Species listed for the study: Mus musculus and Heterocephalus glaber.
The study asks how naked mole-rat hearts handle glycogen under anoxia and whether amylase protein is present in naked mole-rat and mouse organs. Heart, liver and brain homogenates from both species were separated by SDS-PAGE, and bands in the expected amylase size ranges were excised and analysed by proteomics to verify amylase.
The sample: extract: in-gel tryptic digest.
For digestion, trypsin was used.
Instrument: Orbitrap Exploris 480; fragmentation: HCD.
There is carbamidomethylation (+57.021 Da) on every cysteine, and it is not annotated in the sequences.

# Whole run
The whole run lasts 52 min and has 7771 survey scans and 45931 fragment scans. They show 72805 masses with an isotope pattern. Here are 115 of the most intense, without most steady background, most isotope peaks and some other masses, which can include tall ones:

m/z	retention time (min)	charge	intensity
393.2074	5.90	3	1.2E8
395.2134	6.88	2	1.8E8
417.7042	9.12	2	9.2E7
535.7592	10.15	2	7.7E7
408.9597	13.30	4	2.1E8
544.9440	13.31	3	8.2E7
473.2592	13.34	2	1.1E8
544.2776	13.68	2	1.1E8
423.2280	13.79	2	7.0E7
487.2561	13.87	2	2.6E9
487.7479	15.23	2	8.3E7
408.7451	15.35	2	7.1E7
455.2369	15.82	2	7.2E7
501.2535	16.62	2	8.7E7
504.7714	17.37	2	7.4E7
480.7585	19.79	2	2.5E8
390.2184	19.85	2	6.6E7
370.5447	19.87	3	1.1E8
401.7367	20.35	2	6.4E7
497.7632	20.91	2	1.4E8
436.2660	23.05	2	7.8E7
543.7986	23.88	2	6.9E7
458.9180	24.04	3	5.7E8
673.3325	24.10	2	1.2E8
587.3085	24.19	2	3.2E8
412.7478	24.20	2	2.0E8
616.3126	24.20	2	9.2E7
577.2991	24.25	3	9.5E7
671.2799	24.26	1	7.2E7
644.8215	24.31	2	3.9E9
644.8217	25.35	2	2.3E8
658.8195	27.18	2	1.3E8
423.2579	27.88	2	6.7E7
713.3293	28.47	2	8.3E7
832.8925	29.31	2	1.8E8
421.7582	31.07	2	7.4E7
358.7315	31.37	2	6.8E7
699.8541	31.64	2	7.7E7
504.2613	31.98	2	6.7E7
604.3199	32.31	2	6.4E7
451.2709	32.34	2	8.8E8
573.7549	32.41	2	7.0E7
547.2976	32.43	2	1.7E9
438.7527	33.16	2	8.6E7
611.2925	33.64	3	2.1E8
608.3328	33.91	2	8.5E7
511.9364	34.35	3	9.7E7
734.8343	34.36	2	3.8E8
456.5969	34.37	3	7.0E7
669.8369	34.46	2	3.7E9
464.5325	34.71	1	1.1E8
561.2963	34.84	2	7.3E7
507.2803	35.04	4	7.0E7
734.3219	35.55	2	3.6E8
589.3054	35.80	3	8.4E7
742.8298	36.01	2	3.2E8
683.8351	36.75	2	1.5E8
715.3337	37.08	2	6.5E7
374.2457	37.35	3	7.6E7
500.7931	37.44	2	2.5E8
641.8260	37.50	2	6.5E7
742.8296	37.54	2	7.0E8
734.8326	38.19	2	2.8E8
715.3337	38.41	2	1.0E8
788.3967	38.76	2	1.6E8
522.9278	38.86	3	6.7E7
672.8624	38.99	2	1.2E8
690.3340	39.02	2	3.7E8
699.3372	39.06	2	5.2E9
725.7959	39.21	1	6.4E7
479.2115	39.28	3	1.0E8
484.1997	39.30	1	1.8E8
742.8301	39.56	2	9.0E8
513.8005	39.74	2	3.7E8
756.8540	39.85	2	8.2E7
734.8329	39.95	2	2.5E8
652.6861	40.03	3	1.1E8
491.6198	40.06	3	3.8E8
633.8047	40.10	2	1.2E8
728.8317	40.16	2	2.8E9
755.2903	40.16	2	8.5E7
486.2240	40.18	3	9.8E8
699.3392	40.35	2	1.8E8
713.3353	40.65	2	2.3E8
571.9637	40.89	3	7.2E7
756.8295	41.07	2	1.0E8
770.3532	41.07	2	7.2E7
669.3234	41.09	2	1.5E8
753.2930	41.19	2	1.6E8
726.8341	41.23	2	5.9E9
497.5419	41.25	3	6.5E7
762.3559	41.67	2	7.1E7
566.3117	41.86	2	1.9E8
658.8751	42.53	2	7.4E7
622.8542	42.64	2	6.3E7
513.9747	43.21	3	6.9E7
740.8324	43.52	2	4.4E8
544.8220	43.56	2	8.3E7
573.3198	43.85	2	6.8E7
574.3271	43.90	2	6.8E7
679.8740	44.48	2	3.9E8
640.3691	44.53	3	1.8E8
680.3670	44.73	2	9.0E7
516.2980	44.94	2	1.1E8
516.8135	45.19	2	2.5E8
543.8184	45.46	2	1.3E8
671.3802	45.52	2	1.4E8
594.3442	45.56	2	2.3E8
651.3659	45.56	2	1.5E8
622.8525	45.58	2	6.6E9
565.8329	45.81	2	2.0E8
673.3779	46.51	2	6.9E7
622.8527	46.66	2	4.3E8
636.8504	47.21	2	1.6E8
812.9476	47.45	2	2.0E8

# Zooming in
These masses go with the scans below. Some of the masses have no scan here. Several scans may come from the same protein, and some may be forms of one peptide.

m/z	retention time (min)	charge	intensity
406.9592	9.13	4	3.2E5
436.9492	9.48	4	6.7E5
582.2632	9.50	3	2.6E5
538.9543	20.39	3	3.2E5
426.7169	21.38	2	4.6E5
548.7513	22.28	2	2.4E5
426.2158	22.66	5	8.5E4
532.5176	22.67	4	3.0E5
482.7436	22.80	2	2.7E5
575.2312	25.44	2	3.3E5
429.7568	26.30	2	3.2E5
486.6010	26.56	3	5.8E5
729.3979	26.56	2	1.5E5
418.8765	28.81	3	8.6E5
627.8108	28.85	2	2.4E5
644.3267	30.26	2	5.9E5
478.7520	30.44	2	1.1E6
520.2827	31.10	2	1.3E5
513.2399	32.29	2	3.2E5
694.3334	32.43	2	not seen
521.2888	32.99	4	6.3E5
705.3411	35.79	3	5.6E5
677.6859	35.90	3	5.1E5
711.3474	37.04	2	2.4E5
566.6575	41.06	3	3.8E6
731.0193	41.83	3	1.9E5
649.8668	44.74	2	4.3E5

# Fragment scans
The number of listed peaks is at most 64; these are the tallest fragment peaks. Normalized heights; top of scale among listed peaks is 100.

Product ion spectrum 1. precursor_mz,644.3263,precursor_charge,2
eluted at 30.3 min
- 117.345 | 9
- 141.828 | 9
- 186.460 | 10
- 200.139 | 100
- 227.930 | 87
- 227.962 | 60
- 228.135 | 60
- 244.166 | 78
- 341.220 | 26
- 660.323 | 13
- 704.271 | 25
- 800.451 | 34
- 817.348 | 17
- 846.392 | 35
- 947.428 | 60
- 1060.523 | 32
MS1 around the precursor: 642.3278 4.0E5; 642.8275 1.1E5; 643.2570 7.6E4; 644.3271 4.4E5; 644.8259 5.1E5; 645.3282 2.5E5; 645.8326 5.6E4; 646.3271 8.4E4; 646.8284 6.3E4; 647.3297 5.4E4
Possible peptides: {"NLLTGETEADPK": "90%"}
Fragment ions: 200.14 (a2), 228.14 (b2), 244.17 (y2), 341.22 (b3), 660.32 (y6), 846.39 (y8), 947.43 (y9), 1060.52 (y10)

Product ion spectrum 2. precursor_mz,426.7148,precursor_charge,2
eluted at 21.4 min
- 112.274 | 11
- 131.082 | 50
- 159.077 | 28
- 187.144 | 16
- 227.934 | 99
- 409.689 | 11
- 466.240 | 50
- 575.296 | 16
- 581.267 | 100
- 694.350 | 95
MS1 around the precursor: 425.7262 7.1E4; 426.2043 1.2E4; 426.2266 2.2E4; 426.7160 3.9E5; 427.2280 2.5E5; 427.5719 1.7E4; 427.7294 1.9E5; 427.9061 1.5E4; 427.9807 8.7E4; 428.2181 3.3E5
Possible peptides: {"SALDQYR": "80%", "other": "20%"}
Fragment ions: 131.08 (a2), 159.08 (b2), 466.24 (y3), 581.27 (y4), 694.35 (y5)

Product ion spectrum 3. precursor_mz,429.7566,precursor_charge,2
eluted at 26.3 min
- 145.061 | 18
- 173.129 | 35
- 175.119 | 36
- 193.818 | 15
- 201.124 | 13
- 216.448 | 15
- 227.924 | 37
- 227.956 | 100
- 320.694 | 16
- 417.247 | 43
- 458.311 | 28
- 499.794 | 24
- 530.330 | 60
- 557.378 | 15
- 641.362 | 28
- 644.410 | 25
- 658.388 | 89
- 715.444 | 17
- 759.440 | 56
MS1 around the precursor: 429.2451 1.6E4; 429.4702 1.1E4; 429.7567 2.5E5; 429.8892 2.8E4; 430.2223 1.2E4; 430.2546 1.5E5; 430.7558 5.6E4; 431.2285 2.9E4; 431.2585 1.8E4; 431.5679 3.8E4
Possible peptides: {"VTQLLER": "90%"}
Fragment ions: 173.13 (a2), 175.12 (y1), 201.12 (b2), 320.69 (y5-H2O 2+), 417.25 (y3), 530.33 (y4), 641.36 (y5-NH3), 658.39 (y5), 759.44 (y6)

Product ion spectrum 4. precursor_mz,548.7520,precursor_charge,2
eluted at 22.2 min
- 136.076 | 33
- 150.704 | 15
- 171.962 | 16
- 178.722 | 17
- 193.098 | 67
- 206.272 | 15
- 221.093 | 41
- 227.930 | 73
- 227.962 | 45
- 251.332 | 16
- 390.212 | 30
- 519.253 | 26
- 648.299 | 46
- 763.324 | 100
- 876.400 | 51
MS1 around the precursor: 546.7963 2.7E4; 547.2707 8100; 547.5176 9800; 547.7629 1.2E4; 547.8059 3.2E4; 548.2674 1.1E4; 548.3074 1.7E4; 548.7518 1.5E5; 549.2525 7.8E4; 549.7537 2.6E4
Possible peptides: {"GYLDEETNR": "99%"}
Fragment ions: 136.08 (immonium Y), 193.10 (a2), 221.09 (b2), 390.21 (y3), 519.25 (y4), 648.30 (y5), 763.32 (y6), 876.40 (y7)

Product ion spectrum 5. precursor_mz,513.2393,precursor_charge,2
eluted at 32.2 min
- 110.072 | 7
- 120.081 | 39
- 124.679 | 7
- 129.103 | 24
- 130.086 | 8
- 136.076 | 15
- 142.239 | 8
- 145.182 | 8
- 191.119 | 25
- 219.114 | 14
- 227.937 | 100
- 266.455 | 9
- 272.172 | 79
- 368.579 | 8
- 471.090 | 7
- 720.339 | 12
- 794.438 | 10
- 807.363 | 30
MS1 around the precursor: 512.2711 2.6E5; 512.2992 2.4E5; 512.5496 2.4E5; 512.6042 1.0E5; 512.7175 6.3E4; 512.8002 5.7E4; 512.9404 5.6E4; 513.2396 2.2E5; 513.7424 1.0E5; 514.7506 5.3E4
Possible peptides: {"AFSGFEDPR": "90%"}
Fragment ions: 120.08 (immonium F), 191.12 (a2), 219.11 (b2), 272.17 (y2), 720.34 (y6), 807.36 (y7)

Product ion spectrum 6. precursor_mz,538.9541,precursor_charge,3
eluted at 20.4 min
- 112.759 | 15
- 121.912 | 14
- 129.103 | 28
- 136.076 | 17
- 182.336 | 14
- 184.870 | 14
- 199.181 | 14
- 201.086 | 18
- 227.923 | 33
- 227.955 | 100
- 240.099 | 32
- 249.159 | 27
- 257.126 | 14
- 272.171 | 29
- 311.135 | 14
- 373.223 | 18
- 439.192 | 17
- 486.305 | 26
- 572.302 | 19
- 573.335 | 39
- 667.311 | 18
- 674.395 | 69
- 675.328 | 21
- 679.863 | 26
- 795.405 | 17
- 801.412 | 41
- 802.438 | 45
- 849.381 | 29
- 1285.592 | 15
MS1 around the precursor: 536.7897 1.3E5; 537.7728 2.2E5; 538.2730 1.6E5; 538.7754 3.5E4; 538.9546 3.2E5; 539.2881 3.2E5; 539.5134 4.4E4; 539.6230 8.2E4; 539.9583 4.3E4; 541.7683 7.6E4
Possible peptides: {"QQAEVEKQTSLTPR": "99%"}
Fragment ions: 201.09 (int AE), 240.10 (b2-NH3), 257.13 (b2), 272.17 (y2), 311.14 (b3-NH3), 373.22 (y3), 439.19 (b4-H2O), 486.31 (y4), 573.34 (y5), 667.31 (b6-H2O), 674.40 (y6), 679.86 (y12 2+), 795.41 (b7-H2O), 802.44 (y7)

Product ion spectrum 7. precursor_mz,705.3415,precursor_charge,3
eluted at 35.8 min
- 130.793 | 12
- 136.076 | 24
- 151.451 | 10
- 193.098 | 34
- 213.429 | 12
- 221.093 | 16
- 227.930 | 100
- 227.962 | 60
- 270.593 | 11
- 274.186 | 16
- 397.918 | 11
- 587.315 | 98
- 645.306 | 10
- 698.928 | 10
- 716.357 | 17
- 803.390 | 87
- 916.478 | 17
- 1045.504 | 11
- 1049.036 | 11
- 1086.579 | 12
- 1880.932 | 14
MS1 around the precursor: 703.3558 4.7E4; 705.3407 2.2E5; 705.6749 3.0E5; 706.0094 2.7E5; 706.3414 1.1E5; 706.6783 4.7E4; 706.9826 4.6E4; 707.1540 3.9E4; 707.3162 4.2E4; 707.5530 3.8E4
Possible peptides: {"GYLNKDTYDQLSEPSEVR": "90%"}
Fragment ions: 136.08 (immonium Y), 193.10 (a2), 221.09 (b2), 274.19 (y2), 587.32 (y5), 716.36 (y6), 803.39 (y7), 916.48 (y8)

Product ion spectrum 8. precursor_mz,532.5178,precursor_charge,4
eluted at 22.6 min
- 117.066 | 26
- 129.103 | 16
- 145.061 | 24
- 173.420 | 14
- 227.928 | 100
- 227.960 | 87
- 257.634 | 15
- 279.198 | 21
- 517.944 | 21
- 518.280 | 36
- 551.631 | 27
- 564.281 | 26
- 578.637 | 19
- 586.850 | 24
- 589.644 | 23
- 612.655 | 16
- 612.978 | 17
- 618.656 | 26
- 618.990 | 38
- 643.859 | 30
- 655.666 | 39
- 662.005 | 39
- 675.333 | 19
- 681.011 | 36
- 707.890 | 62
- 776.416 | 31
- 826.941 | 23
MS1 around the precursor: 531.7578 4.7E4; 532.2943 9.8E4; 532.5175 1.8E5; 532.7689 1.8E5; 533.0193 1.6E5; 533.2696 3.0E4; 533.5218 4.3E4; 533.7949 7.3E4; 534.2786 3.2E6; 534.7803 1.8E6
Possible peptides: {"SGESNTHQDIEEKDRLLR": "90%"}
Fragment ions: 117.07 (a2), 145.06 (b2), 279.20 (y4 2+), 517.94 (y12 3+), 518.28 (y12 3+ iso1), 551.63 (y13 3+), 589.64 (y14 3+), 618.66 (y15 3+), 618.99 (y15 3+ iso1), 643.86 (y10 2+), 707.89 (y11 2+), 776.42 (y12 2+), 826.94 (y13 2+)

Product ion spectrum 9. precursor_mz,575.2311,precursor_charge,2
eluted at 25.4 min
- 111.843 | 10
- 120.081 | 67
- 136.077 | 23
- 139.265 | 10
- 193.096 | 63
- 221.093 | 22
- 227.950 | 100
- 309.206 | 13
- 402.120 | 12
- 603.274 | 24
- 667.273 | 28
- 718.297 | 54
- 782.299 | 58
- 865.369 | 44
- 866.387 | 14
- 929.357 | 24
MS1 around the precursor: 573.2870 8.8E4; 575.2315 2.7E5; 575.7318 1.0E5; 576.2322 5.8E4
Possible peptides: {"GYFDEEM(ox)SR": "90%"}
Fragment ions: 120.08 (immonium F), 136.08 (immonium Y), 193.10 (a2), 221.09 (b2), 603.27 (y5-CH4SO), 667.27 (y5), 718.30 (y6-CH4SO), 782.30 (y6), 865.37 (y7-CH4SO), 929.36 (y7)

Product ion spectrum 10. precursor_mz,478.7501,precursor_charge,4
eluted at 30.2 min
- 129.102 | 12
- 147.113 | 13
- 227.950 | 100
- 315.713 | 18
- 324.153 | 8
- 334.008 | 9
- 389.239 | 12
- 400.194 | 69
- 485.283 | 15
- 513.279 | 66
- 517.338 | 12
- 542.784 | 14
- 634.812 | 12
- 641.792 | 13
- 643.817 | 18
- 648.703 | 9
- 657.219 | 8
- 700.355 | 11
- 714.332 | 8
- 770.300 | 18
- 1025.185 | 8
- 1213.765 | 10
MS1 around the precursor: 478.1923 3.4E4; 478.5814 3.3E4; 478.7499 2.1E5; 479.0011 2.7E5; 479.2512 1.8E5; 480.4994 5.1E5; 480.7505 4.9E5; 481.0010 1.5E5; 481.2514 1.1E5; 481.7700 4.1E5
Possible peptides: {"RGGELLDSSHDDIKLEK": "99%"}
Fragment ions: 129.10 (y1-H2O), 147.11 (y1), 315.71 (y5 2+), 389.24 (y3), 400.19 (b4), 485.28 (a5), 513.28 (b5), 517.34 (y4), 542.78 (y9 2+), 634.81 (y11-H2O 2+), 641.79 (b12 2+), 643.82 (y11 2+), 700.36 (y12 2+)

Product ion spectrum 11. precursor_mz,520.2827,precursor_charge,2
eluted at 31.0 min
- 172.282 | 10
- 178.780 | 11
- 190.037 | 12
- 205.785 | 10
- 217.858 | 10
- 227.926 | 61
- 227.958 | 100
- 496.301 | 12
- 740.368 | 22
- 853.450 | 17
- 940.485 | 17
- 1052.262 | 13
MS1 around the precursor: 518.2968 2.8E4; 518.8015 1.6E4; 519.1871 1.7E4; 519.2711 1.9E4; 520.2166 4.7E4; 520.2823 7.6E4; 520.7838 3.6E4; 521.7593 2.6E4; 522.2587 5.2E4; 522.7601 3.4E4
Possible peptides: {"VSLDEALHR": "95%"}
Fragment ions: 496.30 (y4), 740.37 (y6), 853.45 (y7), 940.49 (y8)

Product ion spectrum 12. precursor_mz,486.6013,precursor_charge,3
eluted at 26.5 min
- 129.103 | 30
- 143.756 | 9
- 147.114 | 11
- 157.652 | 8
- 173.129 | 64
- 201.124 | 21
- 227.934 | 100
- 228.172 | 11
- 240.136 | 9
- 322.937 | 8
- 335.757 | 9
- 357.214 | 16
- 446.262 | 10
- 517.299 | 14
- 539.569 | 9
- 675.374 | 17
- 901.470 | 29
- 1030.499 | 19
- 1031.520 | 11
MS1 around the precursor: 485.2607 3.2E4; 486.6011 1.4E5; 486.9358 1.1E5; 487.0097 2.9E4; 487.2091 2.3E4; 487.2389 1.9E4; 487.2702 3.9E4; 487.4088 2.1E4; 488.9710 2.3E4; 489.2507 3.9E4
Possible peptides: {"SIVKEPESAAEAVK": "99%"}
Fragment ions: 129.10 (y1-H2O), 147.11 (y1), 173.13 (a2), 201.12 (b2), 228.17 (y2-H2O), 357.21 (int VKE), 446.26 (y4), 517.30 (y5), 675.37 (y7), 901.47 (y9), 1030.50 (y10)

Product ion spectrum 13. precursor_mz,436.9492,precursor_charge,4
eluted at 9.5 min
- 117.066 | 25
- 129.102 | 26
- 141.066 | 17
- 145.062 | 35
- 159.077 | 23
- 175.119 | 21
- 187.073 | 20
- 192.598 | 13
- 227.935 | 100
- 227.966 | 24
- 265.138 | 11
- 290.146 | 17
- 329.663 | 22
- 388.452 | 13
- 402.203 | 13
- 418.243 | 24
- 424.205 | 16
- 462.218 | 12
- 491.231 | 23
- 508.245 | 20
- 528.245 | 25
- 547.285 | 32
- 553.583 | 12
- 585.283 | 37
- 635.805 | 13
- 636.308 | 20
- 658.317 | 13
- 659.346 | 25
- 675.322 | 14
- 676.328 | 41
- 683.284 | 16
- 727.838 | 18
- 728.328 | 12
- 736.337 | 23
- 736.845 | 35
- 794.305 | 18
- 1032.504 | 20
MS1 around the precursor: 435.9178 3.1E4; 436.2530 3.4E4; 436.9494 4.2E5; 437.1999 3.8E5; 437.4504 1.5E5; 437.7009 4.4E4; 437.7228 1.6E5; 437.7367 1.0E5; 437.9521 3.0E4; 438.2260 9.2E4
Relative to scan 8, this peptide measures about 382.27 Da lighter. The peaks in common include that scan's b2. Shifted by that mass, divided by the ion's charge: scan 8's y12 2+ to 585.28 (y9 2+ here), y13 2+ to 635.81 (y10 2+ here), y13 3+ to 424.21 (y10 3+ here), y14 3+ to 462.22 (y11 3+ here), y15 3+ to 491.23 (y12 3+ here).
Possible peptides: {"SGESNTHQDIEEKDR": "99%"}
Fragment ions: 117.07 (a2), 145.06 (b2), 159.08 (int GE-CO), 175.12 (y1), 187.07 (int GE), 265.14 (y4-H2O 2+), 290.15 (y2), 329.66 (y5-H2O 2+), 418.24 (y3), 424.21 (y10 3+), 462.22 (y11 3+), 491.23 (y12 3+), 508.25 (y8-NH3 2+), 547.29 (y4), 585.28 (y9 2+), 635.81 (y10 2+), 636.31 (y10 2+ iso1), 658.32 (y5-H2O), 676.33 (y5), 727.84 (y12-NH3 2+), 728.33 (b13 2+), 736.34 (y12 2+), 736.85 (y12 2+ iso1), 1032.50 (y8)

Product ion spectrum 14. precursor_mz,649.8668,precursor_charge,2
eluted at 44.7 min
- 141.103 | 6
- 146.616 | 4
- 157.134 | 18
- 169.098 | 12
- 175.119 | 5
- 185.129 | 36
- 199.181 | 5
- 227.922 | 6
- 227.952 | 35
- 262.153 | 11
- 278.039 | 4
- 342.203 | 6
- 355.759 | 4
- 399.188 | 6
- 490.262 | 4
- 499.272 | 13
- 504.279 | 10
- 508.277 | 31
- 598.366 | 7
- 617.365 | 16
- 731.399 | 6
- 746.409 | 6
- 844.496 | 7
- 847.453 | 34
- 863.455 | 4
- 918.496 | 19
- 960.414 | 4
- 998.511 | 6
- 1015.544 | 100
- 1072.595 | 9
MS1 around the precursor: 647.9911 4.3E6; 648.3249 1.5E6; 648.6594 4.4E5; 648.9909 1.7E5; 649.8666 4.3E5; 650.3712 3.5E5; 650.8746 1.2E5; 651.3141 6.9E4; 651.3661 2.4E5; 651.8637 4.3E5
Possible peptides: {"ALVPATELLESR": "90%"}
Fragment ions: 141.10 (int PA-CO), 157.13 (a2), 169.10 (int PA), 175.12 (y1), 185.13 (b2), 262.15 (y2), 399.19 (int PATE), 499.27 (y9-H2O 2+), 504.28 (y4), 508.28 (y9 2+), 617.37 (y5), 746.41 (y6), 847.45 (y7), 918.50 (y8), 998.51 (y9-NH3), 1015.54 (y9)

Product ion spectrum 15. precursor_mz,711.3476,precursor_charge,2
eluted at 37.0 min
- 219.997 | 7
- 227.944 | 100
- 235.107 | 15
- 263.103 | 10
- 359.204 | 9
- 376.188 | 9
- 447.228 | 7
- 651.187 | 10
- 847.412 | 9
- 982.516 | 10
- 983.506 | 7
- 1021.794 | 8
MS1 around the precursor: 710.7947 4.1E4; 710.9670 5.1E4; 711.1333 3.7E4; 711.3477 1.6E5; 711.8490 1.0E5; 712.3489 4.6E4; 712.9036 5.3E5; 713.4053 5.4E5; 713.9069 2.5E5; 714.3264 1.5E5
Possible peptides: {"DFLAQM(ox)NNLSPR": "90%"}
Fragment ions: 235.11 (a2), 263.10 (b2), 359.20 (y3), 376.19 (b3), 447.23 (b4), 847.41 (y7)

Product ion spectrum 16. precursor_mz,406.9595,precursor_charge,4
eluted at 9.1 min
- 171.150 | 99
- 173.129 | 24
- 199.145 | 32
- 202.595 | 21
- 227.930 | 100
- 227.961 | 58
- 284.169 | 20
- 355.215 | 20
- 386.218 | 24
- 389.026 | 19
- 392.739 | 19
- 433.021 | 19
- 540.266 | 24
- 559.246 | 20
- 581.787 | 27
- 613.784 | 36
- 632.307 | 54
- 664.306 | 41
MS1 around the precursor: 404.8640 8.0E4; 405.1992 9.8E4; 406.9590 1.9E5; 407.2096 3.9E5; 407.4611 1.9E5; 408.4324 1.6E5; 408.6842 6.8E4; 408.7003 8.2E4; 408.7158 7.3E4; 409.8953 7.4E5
Possible peptides: {"VVVTM(ox)EHSAKGN(deam)AHK": "80%", "other": "20%"}
Fragment ions: 171.15 (a2), 199.15 (b2), 284.17 (y2), 540.27 (y10 2+), 581.79 (y11-CH4SO 2+), 613.78 (y11 2+), 632.31 (y12-CH4SO 2+), 664.31 (y12 2+)

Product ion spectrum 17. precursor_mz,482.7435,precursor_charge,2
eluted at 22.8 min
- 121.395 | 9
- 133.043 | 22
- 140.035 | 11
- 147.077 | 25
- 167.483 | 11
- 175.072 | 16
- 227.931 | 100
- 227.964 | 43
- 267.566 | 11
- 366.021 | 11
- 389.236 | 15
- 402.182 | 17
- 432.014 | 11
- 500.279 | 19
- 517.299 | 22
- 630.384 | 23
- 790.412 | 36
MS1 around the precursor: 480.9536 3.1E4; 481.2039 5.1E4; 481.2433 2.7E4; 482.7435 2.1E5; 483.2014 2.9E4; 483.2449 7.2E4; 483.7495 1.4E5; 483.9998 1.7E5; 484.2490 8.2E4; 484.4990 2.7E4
Possible peptides: {"SSCIQLEK": "99%"}
Fragment ions: 133.04 (immonium C(cam)), 147.08 (a2), 175.07 (b2), 389.24 (y3), 402.18 (int CIQ), 500.28 (y4-NH3), 517.30 (y4), 630.38 (y5), 790.41 (y6)

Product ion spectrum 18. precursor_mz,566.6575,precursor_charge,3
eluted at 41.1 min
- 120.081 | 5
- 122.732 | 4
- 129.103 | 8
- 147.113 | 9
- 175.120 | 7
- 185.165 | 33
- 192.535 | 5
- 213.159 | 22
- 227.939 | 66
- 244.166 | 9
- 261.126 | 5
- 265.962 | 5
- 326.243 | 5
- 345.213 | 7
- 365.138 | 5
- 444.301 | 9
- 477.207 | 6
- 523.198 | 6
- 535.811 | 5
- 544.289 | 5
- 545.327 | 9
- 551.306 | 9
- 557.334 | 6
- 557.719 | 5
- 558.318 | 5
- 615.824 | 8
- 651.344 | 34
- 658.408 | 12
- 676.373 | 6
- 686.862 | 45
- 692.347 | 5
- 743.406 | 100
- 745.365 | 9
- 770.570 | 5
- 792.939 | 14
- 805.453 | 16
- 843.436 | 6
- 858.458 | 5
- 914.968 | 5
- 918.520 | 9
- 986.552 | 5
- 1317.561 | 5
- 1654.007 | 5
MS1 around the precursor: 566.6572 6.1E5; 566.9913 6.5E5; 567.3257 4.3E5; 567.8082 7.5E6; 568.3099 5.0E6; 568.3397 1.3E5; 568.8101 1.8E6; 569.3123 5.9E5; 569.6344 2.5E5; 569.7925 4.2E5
Possible peptides: {"LVLAAEQLTAEDRLR": "99%"}
Fragment ions: 175.12 (y1), 185.17 (a2), 213.16 (b2), 326.24 (b3), 444.30 (y3), 551.31 (y9 2+), 615.82 (y10 2+), 651.34 (y11 2+), 686.86 (y12 2+), 743.41 (y13 2+), 792.94 (y14 2+), 843.44 (y7-NH3)

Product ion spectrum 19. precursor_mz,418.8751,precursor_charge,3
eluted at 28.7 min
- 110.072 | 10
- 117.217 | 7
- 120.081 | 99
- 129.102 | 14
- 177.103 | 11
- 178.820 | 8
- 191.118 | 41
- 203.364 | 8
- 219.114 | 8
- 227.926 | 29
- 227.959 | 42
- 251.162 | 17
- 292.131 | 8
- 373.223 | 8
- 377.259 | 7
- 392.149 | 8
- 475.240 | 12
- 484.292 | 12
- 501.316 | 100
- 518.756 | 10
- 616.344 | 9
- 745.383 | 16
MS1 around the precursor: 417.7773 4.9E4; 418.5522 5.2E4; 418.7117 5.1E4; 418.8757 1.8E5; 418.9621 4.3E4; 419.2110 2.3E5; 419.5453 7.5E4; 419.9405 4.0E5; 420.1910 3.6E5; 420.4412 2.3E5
Possible peptides: {"AFSGFEDPRTK": "99%"}
Fragment ions: 120.08 (immonium F), 129.10 (y1-H2O), 191.12 (a2), 219.11 (b2), 251.16 (y4 2+), 292.13 (int FSG), 392.15 (int FED), 475.24 (y8 2+), 484.29 (y4-NH3), 501.32 (y4), 518.76 (y9 2+), 616.34 (y5), 745.38 (y6)

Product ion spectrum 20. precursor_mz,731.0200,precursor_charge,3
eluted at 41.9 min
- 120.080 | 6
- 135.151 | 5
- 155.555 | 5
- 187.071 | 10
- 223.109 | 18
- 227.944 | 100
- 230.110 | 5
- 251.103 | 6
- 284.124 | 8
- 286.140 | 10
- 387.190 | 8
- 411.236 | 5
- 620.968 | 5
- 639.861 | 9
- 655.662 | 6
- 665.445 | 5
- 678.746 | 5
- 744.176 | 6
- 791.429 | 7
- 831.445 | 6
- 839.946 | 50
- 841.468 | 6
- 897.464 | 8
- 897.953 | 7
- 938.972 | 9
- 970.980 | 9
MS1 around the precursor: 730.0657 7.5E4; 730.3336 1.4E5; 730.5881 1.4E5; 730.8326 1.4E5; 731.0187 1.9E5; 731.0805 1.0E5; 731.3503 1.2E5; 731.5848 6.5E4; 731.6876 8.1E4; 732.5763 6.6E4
Possible peptides: {"SYM(ox)DPSTDERLSYTQLLR": "90%"}
Fragment ions: 223.11 (a2), 251.10 (b2), 286.14 (int PST), 639.86 (y10 2+), 791.43 (y13 2+), 831.45 (y14-NH3 2+), 839.95 (y14 2+), 897.46 (y15 2+), 970.98 (y16 2+)

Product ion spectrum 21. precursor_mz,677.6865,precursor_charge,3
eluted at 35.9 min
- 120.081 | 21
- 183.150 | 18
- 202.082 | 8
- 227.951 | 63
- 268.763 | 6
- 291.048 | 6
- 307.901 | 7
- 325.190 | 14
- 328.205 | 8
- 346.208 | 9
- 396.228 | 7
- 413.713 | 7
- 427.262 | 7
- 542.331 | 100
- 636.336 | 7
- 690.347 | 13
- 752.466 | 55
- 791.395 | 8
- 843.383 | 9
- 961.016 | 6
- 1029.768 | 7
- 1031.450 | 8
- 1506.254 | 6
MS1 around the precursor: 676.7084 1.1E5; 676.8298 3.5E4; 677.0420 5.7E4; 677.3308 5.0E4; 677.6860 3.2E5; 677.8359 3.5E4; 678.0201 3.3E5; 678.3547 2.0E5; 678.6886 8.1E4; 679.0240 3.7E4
Possible peptides: {"SNGETPKESTFTPIPVQAK": "90%"}
Fragment ions: 120.08 (immonium F), 202.08 (b2), 328.21 (y6 2+), 346.21 (y3), 427.26 (y8 2+), 542.33 (y5), 690.35 (int PKESTF), 752.47 (y7), 843.38 (b8), 1031.45 (b10)

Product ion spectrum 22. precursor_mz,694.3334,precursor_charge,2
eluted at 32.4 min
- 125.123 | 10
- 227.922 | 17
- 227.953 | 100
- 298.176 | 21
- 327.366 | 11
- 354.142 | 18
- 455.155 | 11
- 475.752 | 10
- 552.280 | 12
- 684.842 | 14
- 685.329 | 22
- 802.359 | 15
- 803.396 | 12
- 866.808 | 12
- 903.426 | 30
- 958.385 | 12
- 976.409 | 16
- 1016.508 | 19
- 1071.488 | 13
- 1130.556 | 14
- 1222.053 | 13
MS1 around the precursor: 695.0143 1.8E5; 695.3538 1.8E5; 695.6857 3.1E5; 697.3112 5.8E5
Possible peptides: {"QQNLTSYDYVR selected as M+1": "55%", "Q(deam)QNLTSYDYVR": "20%", "QQ(deam)NLTSYDYVR": "10%"}
Deamidation and a 13C precursor both add about 1 Da.
Fragment ions (best match): 354.14 (b3-NH3), 552.28 (y4), 685.33 (precursor-NH3 2+), 903.43 (y7), 1016.51 (y8), 1130.56 (y9)

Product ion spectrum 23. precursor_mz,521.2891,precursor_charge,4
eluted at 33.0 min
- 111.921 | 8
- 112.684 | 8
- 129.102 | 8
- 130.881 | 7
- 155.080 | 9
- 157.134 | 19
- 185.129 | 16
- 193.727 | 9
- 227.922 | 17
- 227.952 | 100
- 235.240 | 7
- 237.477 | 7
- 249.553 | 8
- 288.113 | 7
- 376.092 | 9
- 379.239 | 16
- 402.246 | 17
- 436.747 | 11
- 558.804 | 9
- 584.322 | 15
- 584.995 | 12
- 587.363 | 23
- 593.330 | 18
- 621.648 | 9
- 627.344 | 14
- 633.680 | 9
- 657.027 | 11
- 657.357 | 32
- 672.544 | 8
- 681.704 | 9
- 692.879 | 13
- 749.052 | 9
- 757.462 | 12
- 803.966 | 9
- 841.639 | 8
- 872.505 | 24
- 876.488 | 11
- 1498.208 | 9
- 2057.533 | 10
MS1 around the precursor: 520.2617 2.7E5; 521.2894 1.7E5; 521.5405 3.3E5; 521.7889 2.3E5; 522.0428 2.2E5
Possible peptides: {"IAEQQKAQAEIDGLGKGVAR": "90%"}
Fragment ions: 157.13 (a2), 185.13 (b2), 379.24 (y8 2+), 402.25 (y4), 436.75 (y9 2+), 584.32 (y12-H2O 2+), 587.36 (y6), 593.33 (y12 2+), 657.03 (y19 3+), 657.36 (y13 2+), 692.88 (y14 2+), 757.46 (y8), 872.51 (y9), 876.49 (y17-NH3 2+)

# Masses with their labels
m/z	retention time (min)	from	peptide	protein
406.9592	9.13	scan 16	VVVTM(ox)EHSAKGN(deam)AHK (uncertain)	Oxct1, if the peptide is right
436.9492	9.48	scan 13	SGESNTHQDIEEKDR	Clpx
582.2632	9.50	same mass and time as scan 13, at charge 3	SGESNTHQDIEEKDR	Clpx
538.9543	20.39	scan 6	QQAEVEKQTSLTPR	Clpx
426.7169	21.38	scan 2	SALDQYR (uncertain)	Plectin (A0AAX6S7T2), if the peptide is right
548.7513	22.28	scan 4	GYLDEETNR	Plectin (A0AAX6S7T2)
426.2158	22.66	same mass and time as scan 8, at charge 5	SGESNTHQDIEEKDRLLR	Clpx
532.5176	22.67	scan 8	SGESNTHQDIEEKDRLLR	Clpx
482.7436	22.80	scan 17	SSCIQLEK	Agt
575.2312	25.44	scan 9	GYFDEEM(ox)SR	Plectin (A0AAX6S7T2)
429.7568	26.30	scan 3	VTQLLER	Plectin (A0AAX6S7T2) (or a close relative)
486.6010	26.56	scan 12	SIVKEPESAAEAVK	Clpx
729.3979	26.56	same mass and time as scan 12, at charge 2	SIVKEPESAAEAVK	Clpx
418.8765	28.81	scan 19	AFSGFEDPRTK	Plectin (A0AAX6S7T2)
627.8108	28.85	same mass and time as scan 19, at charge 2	AFSGFEDPRTK	Plectin (A0AAX6S7T2)
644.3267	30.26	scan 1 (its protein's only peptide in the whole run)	NLLTGETEADPK	Clptm1 (rests on one peptide)
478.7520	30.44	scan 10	RGGELLDSSHDDIKLEK	Clpx
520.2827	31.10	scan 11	VSLDEALHR	Plectin (A0AAX6S7T2)
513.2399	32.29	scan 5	AFSGFEDPR	Plectin (A0AAX6S7T2)
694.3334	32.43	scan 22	QQNLTSYDYVR selected as M+1 (uncertain)	Plectin (A0AAX6S7T2)
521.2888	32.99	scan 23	IAEQQKAQAEIDGLGKGVAR	Plectin (A0AAX6S7T2)
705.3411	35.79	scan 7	GYLNKDTYDQLSEPSEVR	Plectin (A0AAX6S7T2)
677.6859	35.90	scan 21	SNGETPKESTFTPIPVQAK	Agt
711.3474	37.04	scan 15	DFLAQM(ox)NNLSPR	Agt
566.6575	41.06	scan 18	LVLAAEQLTAEDRLR	Agt
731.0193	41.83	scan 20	SYM(ox)DPSTDERLSYTQLLR	Plectin (A0AAX6S7T2)
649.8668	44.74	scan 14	ALVPATELLESR	Plectin (A0AAX6S7T2)

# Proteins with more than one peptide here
- Scans 3, 4, 5, 7, 9, 11, 14, 19, 20, 22 and 23: 11 peptides of Plectin (LOC101703656, A0AAX6S7T2, Heterocephalus glaber). These scans cover residues 1954-1973, 2112-2118, 3910-3921, 4092-4100, 4423-4431, 4565-4575, 4758-4793, 5286-5296 and 5337-5345 of its 5478 residues. 1 of the peptides could also come from a close relative. Scan 2 may belong here too.
- Scans 6, 8, 10, 12 and 13: 5 peptides of ATP-dependent clpX-like chaperone, mitochondrial (Clpx, A0AAX6RBE4, Heterocephalus glaber). These scans cover residues 145-158, 211-224, 269-285 and 462-479 of its 641 residues.
- Scans 15, 17, 18 and 21: 4 peptides of Angiotensinogen (Agt, A0AAX6TMC9, Heterocephalus glaber). These scans cover residues 77-103, 116-130 and 392-403 of its 514 residues.